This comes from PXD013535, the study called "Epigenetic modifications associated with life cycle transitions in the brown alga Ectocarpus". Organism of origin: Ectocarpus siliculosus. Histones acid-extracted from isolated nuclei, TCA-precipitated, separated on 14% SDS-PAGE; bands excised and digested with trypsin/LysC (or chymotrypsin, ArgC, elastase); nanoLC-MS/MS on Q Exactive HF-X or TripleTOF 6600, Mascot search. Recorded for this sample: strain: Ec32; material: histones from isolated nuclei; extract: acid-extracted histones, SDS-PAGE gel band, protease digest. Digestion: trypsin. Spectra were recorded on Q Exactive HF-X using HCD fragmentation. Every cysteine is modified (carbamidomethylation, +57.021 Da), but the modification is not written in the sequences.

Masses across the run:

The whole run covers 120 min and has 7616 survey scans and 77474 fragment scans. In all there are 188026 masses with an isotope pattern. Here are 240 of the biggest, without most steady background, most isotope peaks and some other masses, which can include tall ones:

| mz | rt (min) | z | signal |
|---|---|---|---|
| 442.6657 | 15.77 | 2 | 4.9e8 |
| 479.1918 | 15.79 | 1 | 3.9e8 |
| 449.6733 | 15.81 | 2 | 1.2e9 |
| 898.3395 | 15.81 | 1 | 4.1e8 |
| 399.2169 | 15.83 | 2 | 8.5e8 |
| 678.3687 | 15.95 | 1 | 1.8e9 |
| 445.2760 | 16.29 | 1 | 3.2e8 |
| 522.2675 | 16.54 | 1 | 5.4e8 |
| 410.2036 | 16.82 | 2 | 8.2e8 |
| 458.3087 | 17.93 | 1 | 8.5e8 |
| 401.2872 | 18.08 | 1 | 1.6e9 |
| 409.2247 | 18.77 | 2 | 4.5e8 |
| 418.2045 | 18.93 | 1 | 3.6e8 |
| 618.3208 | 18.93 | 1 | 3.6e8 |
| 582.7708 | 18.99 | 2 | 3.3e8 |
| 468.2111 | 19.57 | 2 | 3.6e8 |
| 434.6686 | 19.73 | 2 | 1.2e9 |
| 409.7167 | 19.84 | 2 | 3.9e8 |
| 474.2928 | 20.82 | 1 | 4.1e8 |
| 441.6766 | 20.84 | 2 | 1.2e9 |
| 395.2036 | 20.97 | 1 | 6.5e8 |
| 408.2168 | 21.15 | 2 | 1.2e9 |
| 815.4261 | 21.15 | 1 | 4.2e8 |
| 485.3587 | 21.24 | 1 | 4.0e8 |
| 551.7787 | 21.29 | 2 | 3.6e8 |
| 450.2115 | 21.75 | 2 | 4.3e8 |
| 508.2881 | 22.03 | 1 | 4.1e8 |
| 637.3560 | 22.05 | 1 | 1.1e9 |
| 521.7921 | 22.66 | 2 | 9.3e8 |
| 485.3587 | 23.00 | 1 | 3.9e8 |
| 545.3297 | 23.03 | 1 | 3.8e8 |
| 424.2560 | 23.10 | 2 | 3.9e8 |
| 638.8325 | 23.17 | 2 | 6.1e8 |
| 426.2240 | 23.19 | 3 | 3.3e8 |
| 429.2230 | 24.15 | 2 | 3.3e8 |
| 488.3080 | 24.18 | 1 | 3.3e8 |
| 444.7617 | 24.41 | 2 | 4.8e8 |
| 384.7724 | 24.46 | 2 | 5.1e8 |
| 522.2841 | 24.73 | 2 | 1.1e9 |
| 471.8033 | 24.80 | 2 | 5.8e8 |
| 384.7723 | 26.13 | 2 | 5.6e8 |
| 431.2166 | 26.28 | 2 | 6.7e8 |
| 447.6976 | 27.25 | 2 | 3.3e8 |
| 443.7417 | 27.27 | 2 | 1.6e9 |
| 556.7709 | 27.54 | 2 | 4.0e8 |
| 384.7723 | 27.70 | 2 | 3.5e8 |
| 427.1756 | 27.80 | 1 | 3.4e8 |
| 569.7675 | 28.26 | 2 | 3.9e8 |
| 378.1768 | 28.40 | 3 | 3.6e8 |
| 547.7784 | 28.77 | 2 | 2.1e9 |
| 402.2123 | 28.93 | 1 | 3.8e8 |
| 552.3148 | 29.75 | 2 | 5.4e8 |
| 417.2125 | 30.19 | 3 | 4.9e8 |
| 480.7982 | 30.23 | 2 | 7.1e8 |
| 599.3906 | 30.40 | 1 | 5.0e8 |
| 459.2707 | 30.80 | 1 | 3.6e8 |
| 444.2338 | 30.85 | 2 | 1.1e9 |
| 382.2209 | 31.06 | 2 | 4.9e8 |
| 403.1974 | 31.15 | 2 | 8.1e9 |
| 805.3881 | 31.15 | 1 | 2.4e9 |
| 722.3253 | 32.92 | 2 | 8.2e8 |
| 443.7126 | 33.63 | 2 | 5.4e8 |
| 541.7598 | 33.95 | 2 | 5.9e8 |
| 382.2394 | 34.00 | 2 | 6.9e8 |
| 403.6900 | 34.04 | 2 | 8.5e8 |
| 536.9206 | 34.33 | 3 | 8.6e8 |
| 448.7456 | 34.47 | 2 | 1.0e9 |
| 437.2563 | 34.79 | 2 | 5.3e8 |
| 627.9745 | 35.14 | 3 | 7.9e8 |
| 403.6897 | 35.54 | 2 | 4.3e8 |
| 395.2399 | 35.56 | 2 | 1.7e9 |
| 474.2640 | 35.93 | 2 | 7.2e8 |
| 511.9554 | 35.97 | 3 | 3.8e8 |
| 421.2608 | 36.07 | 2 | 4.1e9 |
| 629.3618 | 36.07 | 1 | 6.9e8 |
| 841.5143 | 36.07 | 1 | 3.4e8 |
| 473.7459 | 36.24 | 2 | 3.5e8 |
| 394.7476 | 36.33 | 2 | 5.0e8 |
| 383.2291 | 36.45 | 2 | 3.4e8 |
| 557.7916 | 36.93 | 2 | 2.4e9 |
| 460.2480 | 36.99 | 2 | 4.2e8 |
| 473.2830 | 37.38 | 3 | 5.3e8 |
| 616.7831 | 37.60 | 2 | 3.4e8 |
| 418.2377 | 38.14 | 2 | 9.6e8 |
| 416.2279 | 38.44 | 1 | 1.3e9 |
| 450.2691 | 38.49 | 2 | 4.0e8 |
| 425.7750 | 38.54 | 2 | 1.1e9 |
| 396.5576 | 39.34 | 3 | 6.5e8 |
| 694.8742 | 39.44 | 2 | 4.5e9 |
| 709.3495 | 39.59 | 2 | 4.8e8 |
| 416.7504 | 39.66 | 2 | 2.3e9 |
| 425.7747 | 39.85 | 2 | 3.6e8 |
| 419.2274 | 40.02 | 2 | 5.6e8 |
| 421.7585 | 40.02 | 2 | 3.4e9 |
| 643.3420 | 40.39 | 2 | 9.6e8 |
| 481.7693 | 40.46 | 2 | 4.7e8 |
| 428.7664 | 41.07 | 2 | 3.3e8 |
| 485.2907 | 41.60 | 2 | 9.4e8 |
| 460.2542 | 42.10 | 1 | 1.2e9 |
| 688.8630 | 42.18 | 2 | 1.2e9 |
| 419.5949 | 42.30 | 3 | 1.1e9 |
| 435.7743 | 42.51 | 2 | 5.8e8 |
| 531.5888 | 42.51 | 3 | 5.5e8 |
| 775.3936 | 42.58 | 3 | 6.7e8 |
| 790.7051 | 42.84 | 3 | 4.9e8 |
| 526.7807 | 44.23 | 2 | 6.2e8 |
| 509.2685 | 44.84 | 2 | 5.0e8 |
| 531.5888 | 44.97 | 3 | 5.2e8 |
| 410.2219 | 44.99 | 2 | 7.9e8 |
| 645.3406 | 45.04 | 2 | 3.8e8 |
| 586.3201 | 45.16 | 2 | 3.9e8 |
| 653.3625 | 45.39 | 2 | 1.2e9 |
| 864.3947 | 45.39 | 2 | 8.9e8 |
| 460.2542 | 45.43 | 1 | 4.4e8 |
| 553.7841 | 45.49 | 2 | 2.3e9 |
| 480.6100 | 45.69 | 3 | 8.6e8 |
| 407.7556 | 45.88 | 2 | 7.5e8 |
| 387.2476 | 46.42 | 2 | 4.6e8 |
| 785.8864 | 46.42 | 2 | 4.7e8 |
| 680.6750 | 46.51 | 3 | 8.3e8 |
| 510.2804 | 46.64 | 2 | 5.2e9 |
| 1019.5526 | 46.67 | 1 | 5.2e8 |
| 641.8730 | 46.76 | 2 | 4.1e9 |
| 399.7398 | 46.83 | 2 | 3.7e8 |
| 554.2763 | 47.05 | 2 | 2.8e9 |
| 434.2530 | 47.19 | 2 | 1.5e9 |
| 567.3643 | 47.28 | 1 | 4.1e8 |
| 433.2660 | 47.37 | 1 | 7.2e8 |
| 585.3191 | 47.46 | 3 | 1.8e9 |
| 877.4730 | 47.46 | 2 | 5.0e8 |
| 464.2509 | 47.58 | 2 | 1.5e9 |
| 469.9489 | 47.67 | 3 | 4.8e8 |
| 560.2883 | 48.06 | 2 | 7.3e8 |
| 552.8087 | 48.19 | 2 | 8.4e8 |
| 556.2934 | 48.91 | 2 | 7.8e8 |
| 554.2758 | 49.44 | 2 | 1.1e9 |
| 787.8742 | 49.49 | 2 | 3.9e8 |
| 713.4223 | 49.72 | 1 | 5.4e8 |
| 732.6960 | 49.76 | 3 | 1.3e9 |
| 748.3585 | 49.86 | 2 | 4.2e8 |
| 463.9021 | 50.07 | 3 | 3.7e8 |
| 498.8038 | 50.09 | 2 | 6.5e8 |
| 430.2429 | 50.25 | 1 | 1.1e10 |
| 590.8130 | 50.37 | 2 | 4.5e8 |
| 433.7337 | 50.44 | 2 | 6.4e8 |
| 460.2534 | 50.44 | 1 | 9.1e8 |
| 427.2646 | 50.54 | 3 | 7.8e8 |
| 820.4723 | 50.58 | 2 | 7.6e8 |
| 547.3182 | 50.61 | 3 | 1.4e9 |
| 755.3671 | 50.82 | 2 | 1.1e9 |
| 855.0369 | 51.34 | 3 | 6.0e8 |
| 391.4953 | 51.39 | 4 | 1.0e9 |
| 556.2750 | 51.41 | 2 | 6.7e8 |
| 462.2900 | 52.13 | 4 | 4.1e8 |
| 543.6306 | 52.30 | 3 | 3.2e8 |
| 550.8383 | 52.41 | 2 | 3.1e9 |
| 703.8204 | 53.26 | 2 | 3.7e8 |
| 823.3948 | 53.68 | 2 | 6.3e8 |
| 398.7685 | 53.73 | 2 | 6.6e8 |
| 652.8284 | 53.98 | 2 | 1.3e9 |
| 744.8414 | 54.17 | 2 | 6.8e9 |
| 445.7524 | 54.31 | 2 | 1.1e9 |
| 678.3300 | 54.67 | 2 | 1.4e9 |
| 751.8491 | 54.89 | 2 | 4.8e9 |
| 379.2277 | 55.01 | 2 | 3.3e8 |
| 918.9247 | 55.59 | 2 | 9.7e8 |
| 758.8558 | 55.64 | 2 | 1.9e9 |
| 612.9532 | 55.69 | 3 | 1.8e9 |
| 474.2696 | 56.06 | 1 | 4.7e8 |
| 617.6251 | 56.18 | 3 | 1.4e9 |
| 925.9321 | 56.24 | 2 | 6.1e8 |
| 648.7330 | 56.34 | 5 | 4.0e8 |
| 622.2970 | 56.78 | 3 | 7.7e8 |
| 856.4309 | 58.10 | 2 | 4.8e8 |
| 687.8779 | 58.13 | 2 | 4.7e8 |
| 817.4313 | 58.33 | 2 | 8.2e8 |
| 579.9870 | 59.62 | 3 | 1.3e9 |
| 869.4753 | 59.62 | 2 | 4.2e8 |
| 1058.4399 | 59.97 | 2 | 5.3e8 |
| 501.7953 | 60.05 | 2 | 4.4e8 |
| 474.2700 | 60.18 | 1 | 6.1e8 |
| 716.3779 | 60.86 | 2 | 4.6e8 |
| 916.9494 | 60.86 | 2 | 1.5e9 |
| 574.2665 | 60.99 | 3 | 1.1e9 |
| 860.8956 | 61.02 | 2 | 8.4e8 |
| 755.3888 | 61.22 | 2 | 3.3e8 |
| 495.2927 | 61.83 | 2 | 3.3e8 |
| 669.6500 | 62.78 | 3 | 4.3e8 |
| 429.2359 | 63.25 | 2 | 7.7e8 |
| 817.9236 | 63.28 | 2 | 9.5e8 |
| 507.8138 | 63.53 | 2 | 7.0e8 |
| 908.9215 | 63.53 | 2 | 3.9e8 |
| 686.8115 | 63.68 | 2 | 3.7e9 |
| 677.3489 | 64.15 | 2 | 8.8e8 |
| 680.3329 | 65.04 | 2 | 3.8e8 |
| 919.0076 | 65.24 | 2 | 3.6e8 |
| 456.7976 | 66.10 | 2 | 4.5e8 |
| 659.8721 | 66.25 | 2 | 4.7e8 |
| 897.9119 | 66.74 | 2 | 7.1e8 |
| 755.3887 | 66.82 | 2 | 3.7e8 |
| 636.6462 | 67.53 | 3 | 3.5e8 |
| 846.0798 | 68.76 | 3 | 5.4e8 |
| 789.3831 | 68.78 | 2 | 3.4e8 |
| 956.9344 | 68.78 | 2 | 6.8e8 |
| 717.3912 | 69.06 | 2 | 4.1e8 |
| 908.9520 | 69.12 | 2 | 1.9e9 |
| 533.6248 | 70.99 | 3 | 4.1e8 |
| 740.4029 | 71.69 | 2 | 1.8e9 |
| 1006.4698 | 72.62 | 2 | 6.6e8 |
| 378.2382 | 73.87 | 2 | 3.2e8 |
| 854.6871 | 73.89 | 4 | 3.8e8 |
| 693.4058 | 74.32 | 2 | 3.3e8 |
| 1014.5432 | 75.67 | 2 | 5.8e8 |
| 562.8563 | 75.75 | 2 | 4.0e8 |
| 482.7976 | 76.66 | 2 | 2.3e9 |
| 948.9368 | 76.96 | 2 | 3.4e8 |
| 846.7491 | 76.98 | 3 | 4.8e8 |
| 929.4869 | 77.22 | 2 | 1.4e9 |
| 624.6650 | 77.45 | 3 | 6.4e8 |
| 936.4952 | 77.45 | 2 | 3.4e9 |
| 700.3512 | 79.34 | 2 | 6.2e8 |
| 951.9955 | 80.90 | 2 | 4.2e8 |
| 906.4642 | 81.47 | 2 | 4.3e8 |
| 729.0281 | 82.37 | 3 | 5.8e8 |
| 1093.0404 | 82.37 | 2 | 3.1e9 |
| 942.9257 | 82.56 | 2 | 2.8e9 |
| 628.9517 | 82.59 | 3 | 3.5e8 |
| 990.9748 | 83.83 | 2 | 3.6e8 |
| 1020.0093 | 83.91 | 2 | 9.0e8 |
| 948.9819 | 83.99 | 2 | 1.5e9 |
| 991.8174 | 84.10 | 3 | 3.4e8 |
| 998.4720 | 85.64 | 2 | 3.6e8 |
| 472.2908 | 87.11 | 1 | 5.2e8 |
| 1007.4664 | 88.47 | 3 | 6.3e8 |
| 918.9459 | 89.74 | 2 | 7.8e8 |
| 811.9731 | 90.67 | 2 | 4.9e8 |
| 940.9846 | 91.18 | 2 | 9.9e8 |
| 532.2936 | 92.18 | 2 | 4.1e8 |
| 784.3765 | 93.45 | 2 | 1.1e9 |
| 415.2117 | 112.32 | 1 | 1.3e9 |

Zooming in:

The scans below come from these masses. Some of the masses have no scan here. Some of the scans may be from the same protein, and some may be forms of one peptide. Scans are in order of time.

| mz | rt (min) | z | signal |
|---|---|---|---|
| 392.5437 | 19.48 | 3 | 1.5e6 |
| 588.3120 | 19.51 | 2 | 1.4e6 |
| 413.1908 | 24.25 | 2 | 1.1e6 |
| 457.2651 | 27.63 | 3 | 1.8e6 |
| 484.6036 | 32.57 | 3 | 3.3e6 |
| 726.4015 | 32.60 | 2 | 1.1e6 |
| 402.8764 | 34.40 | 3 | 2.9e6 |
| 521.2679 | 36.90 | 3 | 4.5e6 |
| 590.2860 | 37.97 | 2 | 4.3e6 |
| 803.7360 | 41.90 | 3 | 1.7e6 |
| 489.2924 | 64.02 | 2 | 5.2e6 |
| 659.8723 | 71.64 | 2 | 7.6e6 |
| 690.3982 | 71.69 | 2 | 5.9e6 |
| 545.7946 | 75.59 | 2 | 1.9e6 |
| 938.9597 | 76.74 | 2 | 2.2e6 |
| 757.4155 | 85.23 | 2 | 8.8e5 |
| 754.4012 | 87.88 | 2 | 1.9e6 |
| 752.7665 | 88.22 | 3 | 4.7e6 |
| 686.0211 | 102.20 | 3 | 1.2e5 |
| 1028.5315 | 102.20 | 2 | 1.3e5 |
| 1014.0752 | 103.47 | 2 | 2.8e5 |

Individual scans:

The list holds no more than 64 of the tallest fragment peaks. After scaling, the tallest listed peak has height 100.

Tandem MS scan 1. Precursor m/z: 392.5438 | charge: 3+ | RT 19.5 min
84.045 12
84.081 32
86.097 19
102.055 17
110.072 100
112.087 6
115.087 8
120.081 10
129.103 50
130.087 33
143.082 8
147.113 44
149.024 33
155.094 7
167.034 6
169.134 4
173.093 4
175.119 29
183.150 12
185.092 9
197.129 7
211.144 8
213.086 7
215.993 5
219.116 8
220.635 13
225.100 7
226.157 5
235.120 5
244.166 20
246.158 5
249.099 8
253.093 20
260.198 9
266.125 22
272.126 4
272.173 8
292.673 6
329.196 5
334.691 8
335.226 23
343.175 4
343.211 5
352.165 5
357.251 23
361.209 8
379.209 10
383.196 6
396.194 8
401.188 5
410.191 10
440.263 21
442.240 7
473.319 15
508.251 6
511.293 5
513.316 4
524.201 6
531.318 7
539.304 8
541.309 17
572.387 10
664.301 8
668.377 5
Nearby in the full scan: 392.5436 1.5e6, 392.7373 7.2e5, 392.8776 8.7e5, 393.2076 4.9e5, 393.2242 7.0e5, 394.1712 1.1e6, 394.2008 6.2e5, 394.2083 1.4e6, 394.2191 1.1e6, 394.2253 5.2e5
Ions assigned: {"y1": 147.113, "y2": 260.198, "y3": 357.251, "y6": 668.377, "y6++": 334.691, "b2": 266.125, "b3": 379.209, "b4": 508.251, "b7++": 410.191, "y1-H2O": 129.103, "y1-NH3": 130.087, "b2-NH3": 249.099, "b6-H2O": 664.301, "b7-H2O++": 401.188, "imm. E-H2O": 84.045, "imm. K-NH3": 84.081, "imm. L/I": 86.097, "imm. E": 102.055, "imm. H": 110.072}
Call: HQLESSHPLK (99%)

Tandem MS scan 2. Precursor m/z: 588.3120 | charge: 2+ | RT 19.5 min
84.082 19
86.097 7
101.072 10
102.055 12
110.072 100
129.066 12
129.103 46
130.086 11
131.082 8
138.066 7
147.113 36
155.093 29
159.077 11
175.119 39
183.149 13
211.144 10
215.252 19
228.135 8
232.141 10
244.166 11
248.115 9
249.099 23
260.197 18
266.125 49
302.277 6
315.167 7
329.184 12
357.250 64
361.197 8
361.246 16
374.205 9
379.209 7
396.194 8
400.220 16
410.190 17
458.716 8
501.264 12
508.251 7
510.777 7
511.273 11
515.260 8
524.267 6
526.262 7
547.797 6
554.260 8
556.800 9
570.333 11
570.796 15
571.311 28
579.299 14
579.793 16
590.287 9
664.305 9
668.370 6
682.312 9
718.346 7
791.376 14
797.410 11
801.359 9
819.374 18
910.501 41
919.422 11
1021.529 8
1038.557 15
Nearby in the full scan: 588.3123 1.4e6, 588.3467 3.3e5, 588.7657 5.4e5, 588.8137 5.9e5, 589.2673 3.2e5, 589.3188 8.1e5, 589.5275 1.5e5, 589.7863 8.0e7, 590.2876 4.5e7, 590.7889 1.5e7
Same neutral mass as scan 1, at another charge and at about the same time. Shared peaks include that scan's b2, b3, b4, b7++, y1, y2, y3 and y6.
Ions assigned: {"y1": 147.113, "y2": 260.197, "y3": 357.250, "y6": 668.370, "y7": 797.410, "y8": 910.501, "y9": 1038.557, "b2": 266.125, "b3": 379.209, "b4": 508.251, "b6": 682.312, "b7": 819.374, "b7++": 410.190, "b8++": 458.716, "b9++": 515.260, "y1-H2O": 129.103, "y1-NH3": 130.086, "y9-NH3": 1021.529, "y9-H2O++": 510.777, "y9-NH3++": 511.273, "b2-H2O": 248.115, "b2-NH3": 249.099, "b3-H2O": 361.197, "b6-H2O": 664.305, "b7-H2O": 801.359, "a7": 791.376, "precursor-NH3++": 579.793, "internal-PL-CO": 183.149, "internal-PL": 211.144, "imm. K-NH3": 84.082, "imm. L/I": 86.097, "imm. Q": 101.072, "imm. E": 102.055, "imm. H": 110.072}
Call: HQLESSHPLK (99%)

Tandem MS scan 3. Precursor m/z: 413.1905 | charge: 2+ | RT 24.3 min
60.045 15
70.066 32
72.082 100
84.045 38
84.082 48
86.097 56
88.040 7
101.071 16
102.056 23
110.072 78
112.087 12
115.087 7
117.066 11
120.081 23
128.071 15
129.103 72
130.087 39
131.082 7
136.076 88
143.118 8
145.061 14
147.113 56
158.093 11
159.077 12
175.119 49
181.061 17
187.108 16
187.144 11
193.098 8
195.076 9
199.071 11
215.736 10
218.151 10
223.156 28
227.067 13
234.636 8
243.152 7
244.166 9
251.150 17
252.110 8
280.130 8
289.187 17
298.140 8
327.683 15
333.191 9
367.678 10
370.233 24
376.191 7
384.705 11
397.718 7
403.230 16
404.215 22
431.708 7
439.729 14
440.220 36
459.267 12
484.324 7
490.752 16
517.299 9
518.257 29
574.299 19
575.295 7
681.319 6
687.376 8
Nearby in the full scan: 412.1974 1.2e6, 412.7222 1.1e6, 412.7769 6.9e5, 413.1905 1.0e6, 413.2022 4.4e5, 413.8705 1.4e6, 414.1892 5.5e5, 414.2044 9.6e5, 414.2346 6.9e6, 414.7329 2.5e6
Ions assigned: {"y1": 175.119, "y3": 403.230, "y4": 518.257, "y5": 681.319, "b2": 145.061, "y1-NH3": 158.093, "a1": 60.045, "a2": 117.066, "a3": 280.130, "imm. V": 72.082, "imm. E-H2O": 84.045, "imm. D": 88.040, "imm. E": 102.056, "imm. R-NH3": 112.087, "imm. Y": 136.076}
Call: SGYDVER (95%)

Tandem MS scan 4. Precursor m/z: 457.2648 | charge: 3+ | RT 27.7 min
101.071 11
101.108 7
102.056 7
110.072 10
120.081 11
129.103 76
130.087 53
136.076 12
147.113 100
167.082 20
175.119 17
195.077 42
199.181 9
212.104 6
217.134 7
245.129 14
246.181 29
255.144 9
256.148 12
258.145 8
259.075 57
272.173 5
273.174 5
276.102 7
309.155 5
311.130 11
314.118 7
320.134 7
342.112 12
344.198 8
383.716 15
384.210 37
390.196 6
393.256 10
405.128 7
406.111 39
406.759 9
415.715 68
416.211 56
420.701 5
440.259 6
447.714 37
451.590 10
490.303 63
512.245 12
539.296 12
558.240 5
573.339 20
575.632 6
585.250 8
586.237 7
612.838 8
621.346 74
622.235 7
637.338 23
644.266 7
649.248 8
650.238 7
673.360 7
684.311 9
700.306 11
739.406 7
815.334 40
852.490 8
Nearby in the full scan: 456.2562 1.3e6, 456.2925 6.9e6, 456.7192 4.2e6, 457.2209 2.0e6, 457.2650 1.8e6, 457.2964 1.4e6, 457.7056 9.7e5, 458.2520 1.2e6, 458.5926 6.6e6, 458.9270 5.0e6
Ions assigned: none made
Call: unidentified

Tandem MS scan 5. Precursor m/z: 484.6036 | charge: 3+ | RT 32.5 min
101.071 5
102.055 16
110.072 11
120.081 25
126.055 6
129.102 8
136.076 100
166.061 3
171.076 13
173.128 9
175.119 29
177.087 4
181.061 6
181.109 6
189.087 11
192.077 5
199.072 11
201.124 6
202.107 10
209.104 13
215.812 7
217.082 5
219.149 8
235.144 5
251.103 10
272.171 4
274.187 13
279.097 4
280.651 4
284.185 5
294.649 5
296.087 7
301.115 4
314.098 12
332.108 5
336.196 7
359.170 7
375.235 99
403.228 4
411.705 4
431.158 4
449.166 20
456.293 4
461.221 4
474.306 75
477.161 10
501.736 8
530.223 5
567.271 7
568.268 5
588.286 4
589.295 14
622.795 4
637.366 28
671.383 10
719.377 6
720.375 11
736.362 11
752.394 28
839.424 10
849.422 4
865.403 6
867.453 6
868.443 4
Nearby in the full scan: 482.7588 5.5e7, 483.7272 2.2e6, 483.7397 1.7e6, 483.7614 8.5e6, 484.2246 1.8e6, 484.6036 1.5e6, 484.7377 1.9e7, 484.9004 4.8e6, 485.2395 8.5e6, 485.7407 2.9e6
Ions assigned: {"y1": 175.119, "y3": 375.235, "y7": 671.383, "y7++": 336.196, "b2-H2O++": 120.081, "imm. Q": 101.071, "imm. E": 102.055}
Call: KQPGQLEPGAASLR (60%) / none of these (40%)
Probable co-eluting peptide: ESDYVTVR/2 at m/z 484.74, with b2 217.082, y2 274.187, b3 332.108, y4 474.306, y5 637.366, y6 752.394, y7 839.424

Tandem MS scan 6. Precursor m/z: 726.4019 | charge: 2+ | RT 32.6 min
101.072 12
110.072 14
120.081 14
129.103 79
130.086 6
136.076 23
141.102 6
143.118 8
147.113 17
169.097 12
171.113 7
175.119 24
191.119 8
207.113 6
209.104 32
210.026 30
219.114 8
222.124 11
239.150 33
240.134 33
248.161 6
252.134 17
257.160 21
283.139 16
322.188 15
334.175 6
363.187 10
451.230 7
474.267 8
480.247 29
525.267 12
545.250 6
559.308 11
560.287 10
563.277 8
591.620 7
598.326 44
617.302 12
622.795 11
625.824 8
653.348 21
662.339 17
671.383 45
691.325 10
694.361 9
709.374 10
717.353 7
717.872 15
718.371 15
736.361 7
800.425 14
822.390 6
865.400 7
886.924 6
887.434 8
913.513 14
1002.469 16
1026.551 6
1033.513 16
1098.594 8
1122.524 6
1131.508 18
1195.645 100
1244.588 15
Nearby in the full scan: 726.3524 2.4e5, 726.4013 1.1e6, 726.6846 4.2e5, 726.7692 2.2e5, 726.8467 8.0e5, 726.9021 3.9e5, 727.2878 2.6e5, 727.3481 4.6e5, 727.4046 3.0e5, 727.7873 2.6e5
Ions assigned: {"y1": 175.119, "y7": 671.383, "y8": 800.425, "y9": 913.513, "y11": 1098.594, "y12": 1195.645, "y12++": 598.326, "b2": 257.160, "y13-H2O++": 653.348, "b2-H2O": 239.150, "b2-NH3": 240.134, "internal-QPG": 283.139, "internal-PGQLE": 525.267, "imm. Q": 101.072}
Call: KQPGQLEPGAASLR (90%)

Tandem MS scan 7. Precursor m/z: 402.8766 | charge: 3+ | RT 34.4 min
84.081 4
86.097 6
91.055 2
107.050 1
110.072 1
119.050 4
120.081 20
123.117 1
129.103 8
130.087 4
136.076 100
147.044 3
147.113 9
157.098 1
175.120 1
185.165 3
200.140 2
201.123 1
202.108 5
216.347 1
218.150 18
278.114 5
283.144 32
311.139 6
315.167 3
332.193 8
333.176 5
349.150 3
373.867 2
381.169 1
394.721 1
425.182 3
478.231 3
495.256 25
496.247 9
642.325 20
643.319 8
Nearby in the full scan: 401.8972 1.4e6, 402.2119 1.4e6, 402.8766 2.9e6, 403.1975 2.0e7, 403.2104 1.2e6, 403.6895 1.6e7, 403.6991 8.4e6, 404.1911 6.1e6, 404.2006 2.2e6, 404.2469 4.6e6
Ions assigned: {"y1": 147.113, "y6++": 394.721, "y9+++": 373.867, "y1-H2O": 129.103, "y1-NH3": 130.087, "a2": 157.098, "imm. K-NH3": 84.081, "imm. L/I": 86.097, "imm. H": 110.072, "imm. Y": 136.076}
Call: SPAYHYEIVK (45%) / none of these (55%)

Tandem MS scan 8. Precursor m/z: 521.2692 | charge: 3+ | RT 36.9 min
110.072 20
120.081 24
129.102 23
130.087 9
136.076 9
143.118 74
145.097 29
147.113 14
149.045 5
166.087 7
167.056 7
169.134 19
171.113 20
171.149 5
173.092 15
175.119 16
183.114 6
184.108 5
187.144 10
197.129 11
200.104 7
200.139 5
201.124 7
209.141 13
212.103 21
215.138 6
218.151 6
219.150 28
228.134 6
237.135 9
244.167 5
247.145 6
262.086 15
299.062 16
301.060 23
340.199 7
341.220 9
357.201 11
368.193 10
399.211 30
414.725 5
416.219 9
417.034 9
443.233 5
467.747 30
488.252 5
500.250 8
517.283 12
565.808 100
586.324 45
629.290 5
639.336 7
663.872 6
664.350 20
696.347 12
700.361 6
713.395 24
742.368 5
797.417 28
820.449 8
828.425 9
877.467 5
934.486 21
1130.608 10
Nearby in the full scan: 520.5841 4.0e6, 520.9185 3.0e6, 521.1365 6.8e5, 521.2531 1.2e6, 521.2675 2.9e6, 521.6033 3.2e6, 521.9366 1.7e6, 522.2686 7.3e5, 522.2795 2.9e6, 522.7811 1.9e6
Ions assigned: {"y1": 175.119, "y8": 820.449, "y9": 877.467, "y10": 934.486, "y10++": 467.747, "y11++": 517.283, "y12": 1130.608, "y12++": 565.808, "y15++": 696.347, "b2": 171.113, "b3": 228.134, "y4-NH3++": 200.104, "y15-CH4SO++": 664.350, "b5-CH4SO": 368.193, "a2": 143.118, "a3": 200.139, "internal-PV-CO": 169.134, "internal-PV": 197.129, "internal-GGP": 212.103, "internal-GGM[Oxidation]": 262.086, "imm. H": 110.072}
Call: GLGGM[Oxidation]PVGGPHGLGSPR (99%)

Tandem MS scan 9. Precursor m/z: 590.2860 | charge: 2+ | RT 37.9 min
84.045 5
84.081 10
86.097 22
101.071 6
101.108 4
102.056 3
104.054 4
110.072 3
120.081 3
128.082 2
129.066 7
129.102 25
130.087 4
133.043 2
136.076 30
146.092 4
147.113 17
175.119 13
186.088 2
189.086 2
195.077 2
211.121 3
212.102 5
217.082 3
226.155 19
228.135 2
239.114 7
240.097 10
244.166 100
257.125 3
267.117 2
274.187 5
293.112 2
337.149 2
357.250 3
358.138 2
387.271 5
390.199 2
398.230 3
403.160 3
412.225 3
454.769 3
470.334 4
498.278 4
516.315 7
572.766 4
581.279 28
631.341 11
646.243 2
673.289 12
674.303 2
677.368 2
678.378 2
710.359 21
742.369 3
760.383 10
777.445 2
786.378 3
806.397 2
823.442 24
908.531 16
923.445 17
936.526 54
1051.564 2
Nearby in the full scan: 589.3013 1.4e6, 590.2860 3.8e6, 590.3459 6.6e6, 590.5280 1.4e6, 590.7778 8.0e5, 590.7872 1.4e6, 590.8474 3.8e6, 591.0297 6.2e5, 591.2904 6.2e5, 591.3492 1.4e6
Ions assigned: {"y1": 175.119, "y2": 274.187, "y3": 387.271, "y4": 516.315, "y5": 631.341, "y6": 760.383, "y7": 923.445, "b2": 257.125, "y6-H2O": 742.369, "b2-H2O": 239.114, "b2-NH3": 240.097, "b3-NH3": 403.160, "b5-H2O": 646.243, "a1": 101.071, "precursor-H2O++": 581.279, "imm. E-H2O": 84.045, "imm. L/I": 86.097, "imm. E": 102.056, "imm. Y": 136.076}
Call: QQYEDEIVR (99%)
Probable co-eluting peptide: AGVNRPDLLPK/2 at m/z 590.35, with b2 129.066, y1 147.113, b3 228.135, y2 244.166, y3 357.250, y4 470.334, b5 498.278, b7 710.359, b8 823.442, b9 936.526

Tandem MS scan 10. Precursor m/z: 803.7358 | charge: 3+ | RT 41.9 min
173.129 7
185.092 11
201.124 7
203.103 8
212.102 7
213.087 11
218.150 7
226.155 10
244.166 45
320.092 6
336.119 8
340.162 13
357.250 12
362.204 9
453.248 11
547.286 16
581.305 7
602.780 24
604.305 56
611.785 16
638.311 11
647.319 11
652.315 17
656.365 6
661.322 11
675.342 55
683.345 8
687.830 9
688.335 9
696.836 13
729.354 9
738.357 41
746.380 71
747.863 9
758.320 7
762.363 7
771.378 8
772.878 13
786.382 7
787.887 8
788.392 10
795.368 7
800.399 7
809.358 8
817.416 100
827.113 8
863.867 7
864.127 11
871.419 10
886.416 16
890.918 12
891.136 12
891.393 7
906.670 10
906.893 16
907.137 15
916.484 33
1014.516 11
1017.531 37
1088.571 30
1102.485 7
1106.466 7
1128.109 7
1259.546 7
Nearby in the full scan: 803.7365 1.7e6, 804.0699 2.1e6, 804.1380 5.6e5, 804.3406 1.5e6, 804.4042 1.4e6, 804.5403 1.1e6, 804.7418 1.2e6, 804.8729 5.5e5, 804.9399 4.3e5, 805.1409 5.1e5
Ions assigned: {"y3": 362.204, "y5": 547.286, "y6": 604.305, "y7": 675.342, "y8": 746.380, "y9": 817.416, "y10": 916.484, "y11": 1017.531, "y12": 1088.571, "b3": 212.102, "b5": 340.162, "b6": 453.248, "b7": 581.305, "b14++": 611.785, "b15++": 661.322, "b16++": 696.836, "y8-NH3": 729.354, "b14-H2O++": 602.780, "b15-H2O++": 652.315, "b16-H2O++": 687.830, "b17-H2O++": 738.357, "b18-H2O++": 787.887, "internal-TV-CO": 173.129, "internal-TV": 201.124, "b16-H2O++ isotope": 688.335, "b18-H2O++ isotope": 788.392}
Call: GPGGALQGAHM[Oxidation]AGTVATVAAAGGQQSK (99%)

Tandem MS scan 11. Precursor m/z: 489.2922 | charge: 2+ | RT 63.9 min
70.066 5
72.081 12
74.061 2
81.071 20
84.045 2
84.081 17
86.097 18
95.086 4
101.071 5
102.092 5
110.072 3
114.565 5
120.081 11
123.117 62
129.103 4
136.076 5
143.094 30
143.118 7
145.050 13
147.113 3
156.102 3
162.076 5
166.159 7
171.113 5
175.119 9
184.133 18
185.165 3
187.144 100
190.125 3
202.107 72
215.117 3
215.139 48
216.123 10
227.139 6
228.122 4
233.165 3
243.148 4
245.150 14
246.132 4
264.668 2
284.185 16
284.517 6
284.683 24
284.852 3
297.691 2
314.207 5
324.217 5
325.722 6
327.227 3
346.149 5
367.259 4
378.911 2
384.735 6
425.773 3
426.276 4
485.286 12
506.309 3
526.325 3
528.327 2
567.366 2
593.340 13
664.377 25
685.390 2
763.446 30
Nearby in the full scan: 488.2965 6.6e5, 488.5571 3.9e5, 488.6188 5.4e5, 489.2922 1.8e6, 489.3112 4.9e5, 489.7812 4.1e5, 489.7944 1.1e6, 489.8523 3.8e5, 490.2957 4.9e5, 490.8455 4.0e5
Ions assigned: {"y1": 175.119, "y4": 506.309, "y5": 593.340, "y6": 664.377, "y7": 763.446, "b2": 215.139, "b3": 314.207, "a1": 74.061, "a2": 187.144, "imm. V": 72.081, "imm. L/I": 86.097, "imm. F": 120.081}
Call: TLVASFLAR (99%)

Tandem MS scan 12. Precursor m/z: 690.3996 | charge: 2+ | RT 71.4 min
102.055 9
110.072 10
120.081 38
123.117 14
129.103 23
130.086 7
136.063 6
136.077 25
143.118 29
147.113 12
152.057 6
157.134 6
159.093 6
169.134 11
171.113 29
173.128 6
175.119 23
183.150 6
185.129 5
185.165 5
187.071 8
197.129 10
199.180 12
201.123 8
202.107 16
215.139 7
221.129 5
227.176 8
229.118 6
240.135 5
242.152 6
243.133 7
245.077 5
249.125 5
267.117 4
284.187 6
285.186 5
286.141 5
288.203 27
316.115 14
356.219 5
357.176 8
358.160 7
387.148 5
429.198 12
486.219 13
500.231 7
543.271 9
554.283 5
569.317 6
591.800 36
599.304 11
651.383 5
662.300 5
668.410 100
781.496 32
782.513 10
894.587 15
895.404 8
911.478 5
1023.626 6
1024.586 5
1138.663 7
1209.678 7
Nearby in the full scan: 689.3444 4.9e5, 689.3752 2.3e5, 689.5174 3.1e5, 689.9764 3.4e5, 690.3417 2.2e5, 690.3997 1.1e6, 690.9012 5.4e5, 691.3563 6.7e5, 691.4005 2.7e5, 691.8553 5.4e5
Ions assigned: {"y1": 175.119, "y2": 288.203, "y6": 668.410, "y7": 781.496, "y8": 894.587, "y9": 1023.626, "y10": 1138.663, "y11": 1209.678, "b2": 171.113, "b3": 242.152, "b4": 357.176, "b5": 486.219, "b6": 599.304, "y6-NH3": 651.383, "a2": 143.118, "internal-AD": 187.071, "internal-II-CO": 199.180, "internal-EI-CO": 215.139, "internal-II": 227.176, "internal-EI": 243.133, "internal-DE": 245.077, "internal-VAD": 286.141, "internal-ADE": 316.115, "internal-EII": 356.219, "internal-DEI": 358.160, "internal-ADEI": 429.198, "imm. E": 102.055}
Call: AVADEIIPPSVLR (99%)

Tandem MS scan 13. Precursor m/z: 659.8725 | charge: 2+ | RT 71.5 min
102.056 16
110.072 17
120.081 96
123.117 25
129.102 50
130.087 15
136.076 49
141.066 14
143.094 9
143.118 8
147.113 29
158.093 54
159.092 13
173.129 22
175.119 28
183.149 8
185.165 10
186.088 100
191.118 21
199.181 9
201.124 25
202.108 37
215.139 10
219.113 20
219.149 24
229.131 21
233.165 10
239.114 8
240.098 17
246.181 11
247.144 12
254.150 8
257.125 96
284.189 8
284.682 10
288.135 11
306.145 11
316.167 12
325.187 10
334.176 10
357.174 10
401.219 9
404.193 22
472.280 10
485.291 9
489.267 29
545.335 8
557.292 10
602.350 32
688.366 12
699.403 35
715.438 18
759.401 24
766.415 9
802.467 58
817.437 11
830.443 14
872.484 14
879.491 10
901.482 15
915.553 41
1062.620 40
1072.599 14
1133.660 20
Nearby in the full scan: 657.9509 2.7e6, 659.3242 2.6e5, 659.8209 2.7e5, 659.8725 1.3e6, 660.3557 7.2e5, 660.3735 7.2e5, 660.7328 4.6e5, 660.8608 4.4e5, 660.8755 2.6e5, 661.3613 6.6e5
Ions assigned: {"y1": 147.113, "y2": 246.181, "y5": 545.335, "y6": 602.350, "y7": 715.438, "y8": 802.467, "y9": 915.553, "y10": 1062.620, "y11": 1133.660, "b2": 186.088, "b3": 257.125, "b4": 404.193, "y1-H2O": 129.102, "y1-NH3": 130.087, "b3-H2O": 239.114, "b3-NH3": 240.098, "a2": 158.093, "a3": 229.131, "internal-LS-CO": 173.129, "internal-LS": 201.124, "imm. E": 102.056, "imm. F": 120.081}
Call: NAAFLSLGGEIVK (99%)
Probable co-eluting peptide: AFSLAMPLPSGTK/2 at m/z 660.36, with b2 219.113, b3 306.145, y5 489.267, y7 699.403, y8 830.443, y9 901.482

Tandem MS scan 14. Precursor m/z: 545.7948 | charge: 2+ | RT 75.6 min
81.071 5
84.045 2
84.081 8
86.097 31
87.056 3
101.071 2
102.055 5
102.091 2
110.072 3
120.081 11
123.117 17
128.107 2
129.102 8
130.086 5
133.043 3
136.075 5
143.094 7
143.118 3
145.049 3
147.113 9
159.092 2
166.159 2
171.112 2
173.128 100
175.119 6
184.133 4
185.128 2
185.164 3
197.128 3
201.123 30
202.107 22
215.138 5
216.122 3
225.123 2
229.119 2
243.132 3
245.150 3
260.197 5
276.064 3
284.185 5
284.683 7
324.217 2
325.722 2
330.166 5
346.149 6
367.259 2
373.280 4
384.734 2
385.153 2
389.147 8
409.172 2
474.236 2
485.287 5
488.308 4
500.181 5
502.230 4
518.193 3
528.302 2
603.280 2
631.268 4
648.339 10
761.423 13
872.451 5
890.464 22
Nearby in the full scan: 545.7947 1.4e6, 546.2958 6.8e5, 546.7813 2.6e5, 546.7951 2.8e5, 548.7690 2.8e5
Ions assigned: {"y1": 147.113, "y2": 260.197, "y3": 373.280, "y4": 488.308, "y5": 648.339, "y6": 761.423, "y7": 890.464, "b2": 201.123, "b3": 330.166, "b5": 603.280, "y1-H2O": 129.102, "y1-NH3": 130.086, "y7-H2O": 872.451, "a2": 173.128, "internal-LE-CO": 215.138, "internal-LE-H2O": 225.123, "internal-DL": 229.119, "internal-LE": 243.132, "internal-CD": 276.064, "internal-LCD": 389.147, "internal-LCDL": 502.230, "internal-ELCD": 518.193, "imm. E-H2O": 84.045, "imm. K-NH3": 84.081, "imm. L/I": 86.097, "imm. E": 102.055, "imm. C(cam)": 133.043}
Call: SLELCDLLK (99%)

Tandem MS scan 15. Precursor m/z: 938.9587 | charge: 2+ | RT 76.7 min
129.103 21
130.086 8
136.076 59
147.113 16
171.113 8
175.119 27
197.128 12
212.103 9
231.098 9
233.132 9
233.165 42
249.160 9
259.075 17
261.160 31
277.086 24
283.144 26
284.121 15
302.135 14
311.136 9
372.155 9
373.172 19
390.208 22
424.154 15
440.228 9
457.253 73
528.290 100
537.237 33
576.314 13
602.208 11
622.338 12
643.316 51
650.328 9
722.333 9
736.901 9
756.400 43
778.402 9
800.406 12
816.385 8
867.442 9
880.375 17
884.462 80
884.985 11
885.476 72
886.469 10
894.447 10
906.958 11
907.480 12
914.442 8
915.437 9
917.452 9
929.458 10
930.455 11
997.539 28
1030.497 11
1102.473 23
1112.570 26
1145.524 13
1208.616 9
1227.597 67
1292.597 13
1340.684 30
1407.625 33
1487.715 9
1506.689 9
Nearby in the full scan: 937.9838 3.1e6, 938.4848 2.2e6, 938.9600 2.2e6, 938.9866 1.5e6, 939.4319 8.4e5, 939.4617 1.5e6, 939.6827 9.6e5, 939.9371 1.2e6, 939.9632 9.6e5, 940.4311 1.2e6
Ions assigned: {"y1": 175.119, "y4": 457.253, "y5": 528.290, "y6": 643.316, "y7": 756.400, "y8": 884.462, "y9": 997.539, "y10": 1112.570, "y11": 1227.597, "y12": 1340.684, "y13": 1487.715, "b2": 261.160, "b4": 537.237, "b5": 650.328, "b7": 880.375, "y4-NH3": 440.228, "y8-NH3": 867.442, "b8-CH4SO": 929.458, "a2": 233.165, "precursor-CH4SO++": 906.958, "precursor-NH3++": 930.455, "internal-PN": 212.103, "internal-EM[Oxidation]-H2O": 259.075, "internal-EM[Oxidation]": 277.086, "internal-FEM[Oxidation]": 424.154}
Call: LFEM[Oxidation]IDDIQLDAPNAR (99%)

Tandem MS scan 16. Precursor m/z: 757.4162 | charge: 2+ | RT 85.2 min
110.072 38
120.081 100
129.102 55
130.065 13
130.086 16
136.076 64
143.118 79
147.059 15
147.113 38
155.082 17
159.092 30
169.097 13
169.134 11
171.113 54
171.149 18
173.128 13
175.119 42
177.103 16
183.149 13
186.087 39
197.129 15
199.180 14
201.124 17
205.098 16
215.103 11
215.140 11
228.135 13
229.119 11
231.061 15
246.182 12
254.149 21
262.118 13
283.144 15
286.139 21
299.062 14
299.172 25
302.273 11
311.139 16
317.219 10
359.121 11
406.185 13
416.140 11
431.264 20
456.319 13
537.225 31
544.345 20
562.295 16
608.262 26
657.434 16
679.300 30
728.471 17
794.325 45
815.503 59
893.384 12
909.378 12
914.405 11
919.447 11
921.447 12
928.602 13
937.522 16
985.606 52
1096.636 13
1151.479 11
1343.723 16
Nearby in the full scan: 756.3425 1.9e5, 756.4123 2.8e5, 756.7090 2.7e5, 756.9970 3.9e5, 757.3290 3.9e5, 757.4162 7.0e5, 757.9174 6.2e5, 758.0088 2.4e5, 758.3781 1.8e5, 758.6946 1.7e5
Ions assigned: {"y1": 147.113, "y2": 246.182, "y3": 317.219, "y4": 431.264, "y5": 544.345, "y6": 657.434, "y7": 728.471, "y8": 815.503, "y10": 985.606, "y13": 1343.723, "b2": 171.113, "b3": 286.139, "y1-H2O": 129.102, "y1-NH3": 130.086, "y11-NH3": 1096.636, "a2": 143.118, "internal-QGL": 299.172, "internal-DDQ": 359.121, "internal-DDQG": 416.140}
Call: AVDDQGLSALLNAVK (99%)

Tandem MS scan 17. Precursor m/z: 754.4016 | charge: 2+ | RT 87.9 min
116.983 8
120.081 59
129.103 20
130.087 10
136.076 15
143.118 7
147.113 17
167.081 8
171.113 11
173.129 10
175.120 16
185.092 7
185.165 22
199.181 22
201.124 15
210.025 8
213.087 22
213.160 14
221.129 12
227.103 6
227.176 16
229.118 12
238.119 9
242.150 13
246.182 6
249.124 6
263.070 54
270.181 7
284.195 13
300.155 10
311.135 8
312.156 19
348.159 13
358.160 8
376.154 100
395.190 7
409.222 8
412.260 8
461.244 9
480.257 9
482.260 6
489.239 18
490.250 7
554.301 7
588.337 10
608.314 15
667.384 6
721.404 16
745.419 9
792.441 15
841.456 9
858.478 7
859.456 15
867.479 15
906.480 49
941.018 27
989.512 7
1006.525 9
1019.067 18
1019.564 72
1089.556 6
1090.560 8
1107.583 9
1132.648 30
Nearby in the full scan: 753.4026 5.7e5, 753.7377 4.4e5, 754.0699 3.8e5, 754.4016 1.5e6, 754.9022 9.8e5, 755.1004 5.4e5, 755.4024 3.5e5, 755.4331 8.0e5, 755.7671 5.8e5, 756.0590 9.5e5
Ions assigned: {"y1": 175.120, "y3": 409.222, "y4": 480.257, "y5": 608.314, "y6": 721.404, "y7": 792.441, "y8": 906.480, "y9": 1019.564, "y10": 1132.648, "b2": 263.070, "b3": 376.154, "b4": 489.239, "b3-CH4SO": 312.156, "a3": 348.159, "a4": 461.244, "internal-LI-CO": 199.181, "internal-DL-CO": 201.124, "internal-LI": 227.176, "internal-DL": 229.118, "internal-IQ": 242.150, "imm. F": 120.081}
Call: M[Oxidation]DLILNAIQASFR (99%)

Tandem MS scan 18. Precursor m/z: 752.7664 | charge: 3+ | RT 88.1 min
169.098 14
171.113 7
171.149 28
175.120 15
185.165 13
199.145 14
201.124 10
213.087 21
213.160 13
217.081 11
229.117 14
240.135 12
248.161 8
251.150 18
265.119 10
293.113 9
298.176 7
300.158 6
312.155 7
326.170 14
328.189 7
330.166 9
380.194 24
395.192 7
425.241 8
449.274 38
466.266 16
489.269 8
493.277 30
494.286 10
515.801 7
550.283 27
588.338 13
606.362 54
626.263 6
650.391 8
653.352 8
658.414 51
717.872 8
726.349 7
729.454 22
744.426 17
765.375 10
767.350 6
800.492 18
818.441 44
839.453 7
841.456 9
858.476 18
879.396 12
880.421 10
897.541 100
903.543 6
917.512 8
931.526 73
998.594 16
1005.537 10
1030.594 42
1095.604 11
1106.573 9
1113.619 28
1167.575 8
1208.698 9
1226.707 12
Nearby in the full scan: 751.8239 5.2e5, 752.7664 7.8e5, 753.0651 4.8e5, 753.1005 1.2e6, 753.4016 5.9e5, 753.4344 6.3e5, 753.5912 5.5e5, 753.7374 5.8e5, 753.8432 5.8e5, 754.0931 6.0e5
Ions assigned: {"y2": 248.161, "y6": 658.414, "y7": 729.454, "y8": 800.492, "y9": 897.541, "y9++": 449.274, "y10": 998.594, "y11": 1113.619, "y12": 1226.707, "b2": 251.150, "b3": 380.194, "b4": 493.277, "b5": 606.362, "b7": 818.441, "b8": 931.526, "b8++": 466.266, "b9": 1030.594, "b9++": 515.801, "y11-H2O": 1095.604, "y12-H2O": 1208.698, "internal-PA": 169.098, "internal-SL": 201.124, "internal-PD": 213.087, "internal-DT": 217.081, "internal-DL": 229.117, "internal-PAA": 240.135, "internal-PSL": 298.176, "internal-LDT-H2O": 312.155, "internal-LPD": 326.170, "internal-DLV": 328.189, "internal-LDT": 330.166, "internal-PDLV": 425.241, "internal-PDLVLD": 653.352}
Call: LHEILPDLVLDTPAAPSLLTK (99%)
Probable co-eluting peptide: VLGELTVEPDVTFNGVVDQVK/3 at m/z 753.40, with b2 213.160, y4 489.269, y5 588.338, y7 744.426, y9 1005.537

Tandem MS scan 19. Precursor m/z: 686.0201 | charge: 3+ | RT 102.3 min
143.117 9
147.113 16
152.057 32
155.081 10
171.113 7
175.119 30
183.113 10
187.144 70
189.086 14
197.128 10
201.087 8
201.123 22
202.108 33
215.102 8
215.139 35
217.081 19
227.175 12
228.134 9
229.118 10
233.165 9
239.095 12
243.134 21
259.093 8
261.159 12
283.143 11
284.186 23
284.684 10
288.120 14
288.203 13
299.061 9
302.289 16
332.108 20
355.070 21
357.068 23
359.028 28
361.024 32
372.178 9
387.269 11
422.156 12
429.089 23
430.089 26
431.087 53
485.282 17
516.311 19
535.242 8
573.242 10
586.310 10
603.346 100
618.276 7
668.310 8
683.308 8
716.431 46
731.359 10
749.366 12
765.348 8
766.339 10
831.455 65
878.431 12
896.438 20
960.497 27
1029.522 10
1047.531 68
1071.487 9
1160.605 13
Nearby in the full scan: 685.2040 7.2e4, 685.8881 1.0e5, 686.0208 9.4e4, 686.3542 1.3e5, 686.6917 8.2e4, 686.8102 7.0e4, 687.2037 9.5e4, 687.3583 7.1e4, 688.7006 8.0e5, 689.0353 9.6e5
Ions assigned: {"y1": 175.119, "y2": 288.203, "y3": 387.269, "y4": 516.311, "y5": 603.346, "y6": 716.431, "y7": 831.455, "y8": 960.497, "y9": 1047.531, "y10": 1160.605, "b2": 215.139, "b5": 586.310, "b6": 749.366, "b7": 896.438, "y9-H2O": 1029.522, "b2-H2O": 197.128, "b6-H2O": 731.359, "b7-H2O": 878.431, "a2": 187.144, "internal-LS-H2O": 183.113, "internal-SE-CO": 189.086, "internal-LS": 201.123, "internal-SE": 217.081, "internal-II": 227.175, "internal-DI": 229.118, "internal-FL-CO": 233.165, "internal-IE": 243.134, "internal-EE": 259.093, "internal-FL": 261.159, "internal-SED": 332.108, "internal-IEE": 372.178, "internal-EEY": 422.156, "internal-IEEY": 535.242}
Call: TIIEEYFLSEDISEVLR (99%)

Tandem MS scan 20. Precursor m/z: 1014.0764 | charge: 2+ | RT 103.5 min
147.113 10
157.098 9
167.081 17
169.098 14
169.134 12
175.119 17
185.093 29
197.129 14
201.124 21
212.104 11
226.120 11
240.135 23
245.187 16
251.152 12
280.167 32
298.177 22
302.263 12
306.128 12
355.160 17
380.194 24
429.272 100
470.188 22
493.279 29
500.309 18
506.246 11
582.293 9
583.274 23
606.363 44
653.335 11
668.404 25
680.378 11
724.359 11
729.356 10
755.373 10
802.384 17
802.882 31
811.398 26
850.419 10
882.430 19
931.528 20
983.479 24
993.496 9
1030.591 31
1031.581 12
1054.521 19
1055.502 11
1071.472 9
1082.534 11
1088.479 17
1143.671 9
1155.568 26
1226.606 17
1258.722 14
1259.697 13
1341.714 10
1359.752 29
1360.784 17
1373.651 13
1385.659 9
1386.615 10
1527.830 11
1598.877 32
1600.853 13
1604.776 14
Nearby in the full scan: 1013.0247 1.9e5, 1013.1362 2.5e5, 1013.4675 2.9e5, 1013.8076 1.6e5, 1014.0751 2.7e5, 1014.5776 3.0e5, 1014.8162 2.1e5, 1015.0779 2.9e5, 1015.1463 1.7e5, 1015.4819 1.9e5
Relative to scan 18, this peptide measures about 229.14 Da lighter. Shared peaks include that scan's b2, b3, b4, b5, b8 and b9. Shifted by that mass: that scan's y6 to 429.272 (y4 here), y7 to 500.309 (y5 here), y9 to 668.404 (y7 here).
Ions assigned: {"y2": 245.187, "y4": 429.272, "y5": 500.309, "y7": 668.404, "b2": 251.152, "b3": 380.194, "b4": 493.279, "b5": 606.363, "b8": 931.528, "b9": 1030.591, "b10": 1143.671, "b11": 1258.722, "b12": 1359.752, "b12++": 680.378, "b14": 1527.830, "b15": 1598.877, "internal-PAA": 240.135, "internal-PSL-H2O": 280.167, "internal-PSL": 298.177}
Call: LHEILPDLVLDTPAAPSLL (99%)

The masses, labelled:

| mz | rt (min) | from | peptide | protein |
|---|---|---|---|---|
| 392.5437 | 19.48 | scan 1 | HQLESSHPLK | Transcriptional repressor Tup1 N-terminal domain-containing protein (D8LEC5) |
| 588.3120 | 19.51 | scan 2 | HQLESSHPLK | Transcriptional repressor Tup1 N-terminal domain-containing protein (D8LEC5) |
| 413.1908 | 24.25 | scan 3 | SGYDVER | PsbP C-terminal domain-containing protein (D7FKW7) |
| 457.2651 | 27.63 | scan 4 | no label | - |
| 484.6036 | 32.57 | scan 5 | KQPGQLEPGAASLR (uncertain) | Transcriptional repressor Tup1 N-terminal domain-containing protein (D8LEC5), if the peptide is right |
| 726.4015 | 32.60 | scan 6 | KQPGQLEPGAASLR | Transcriptional repressor Tup1 N-terminal domain-containing protein (D8LEC5) |
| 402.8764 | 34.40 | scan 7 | SPAYHYEIVK (only a guess) | MI domain-containing protein (D7G128), if the peptide is right |
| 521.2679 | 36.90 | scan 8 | GLGGM[Oxidation]PVGGPHGLGSPR | Transcriptional repressor Tup1 N-terminal domain-containing protein (D8LEC5) |
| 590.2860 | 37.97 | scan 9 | QQYEDEIVR | Transcriptional repressor Tup1 N-terminal domain-containing protein (D8LEC5) |
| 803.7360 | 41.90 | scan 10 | GPGGALQGAHM[Oxidation]AGTVATVAAAGGQQSK | Transcriptional repressor Tup1 N-terminal domain-containing protein (D8LEC5) |
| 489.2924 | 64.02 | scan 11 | TLVASFLAR | MI domain-containing protein (D7G128) |
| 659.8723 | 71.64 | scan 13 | NAAFLSLGGEIVK | MI domain-containing protein (D7G128) |
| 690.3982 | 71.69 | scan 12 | AVADEIIPPSVLR | MI domain-containing protein (D7G128) |
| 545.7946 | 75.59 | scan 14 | SLELCDLLK | Transcriptional repressor Tup1 N-terminal domain-containing protein (D8LEC5) |
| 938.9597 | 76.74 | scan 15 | LFEM[Oxidation]IDDIQLDAPNAR | MI domain-containing protein (D7G128) |
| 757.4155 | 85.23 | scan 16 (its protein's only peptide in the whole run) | AVDDQGLSALLNAVK | Uncharacterized protein (D7FRY0) (rests on one peptide) |
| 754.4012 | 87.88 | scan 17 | M[Oxidation]DLILNAIQASFR | PsbP C-terminal domain-containing protein (D7FKW7) |
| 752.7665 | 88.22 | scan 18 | LHEILPDLVLDTPAAPSLLTK | MI domain-containing protein (D7G128) |
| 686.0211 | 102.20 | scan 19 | TIIEEYFLSEDISEVLR | MI domain-containing protein (D7G128) |
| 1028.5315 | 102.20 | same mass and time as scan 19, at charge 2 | TIIEEYFLSEDISEVLR | MI domain-containing protein (D7G128) |
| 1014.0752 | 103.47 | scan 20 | LHEILPDLVLDTPAAPSLL | MI domain-containing protein (D7G128) |

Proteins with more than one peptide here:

- Scans 1, 2, 6, 8, 9, 10 and 14: 6 peptides of Transcriptional repressor Tup1 N-terminal domain-containing protein (Esi_0013_0143, D8LEC5). These scans cover residues 43-69, 76-84, 134-142, 145-154 and 194-224 of its 1051 residues. Scan 5 may belong here too.
- Scans 3 and 17: 2 peptides of PsbP C-terminal domain-containing protein (Esi_0149_0066, D7FKW7). These scans cover residues 113-119 and 147-159 of its 176 residues.
- Scans 11, 12, 13, 15, 18, 19 and 20: 7 peptides of MI domain-containing protein (Esi_0431_0004, D7G128). These scans cover residues 117-133, 190-240 and 350-370 of its 404 residues. Scan 7 may belong here too.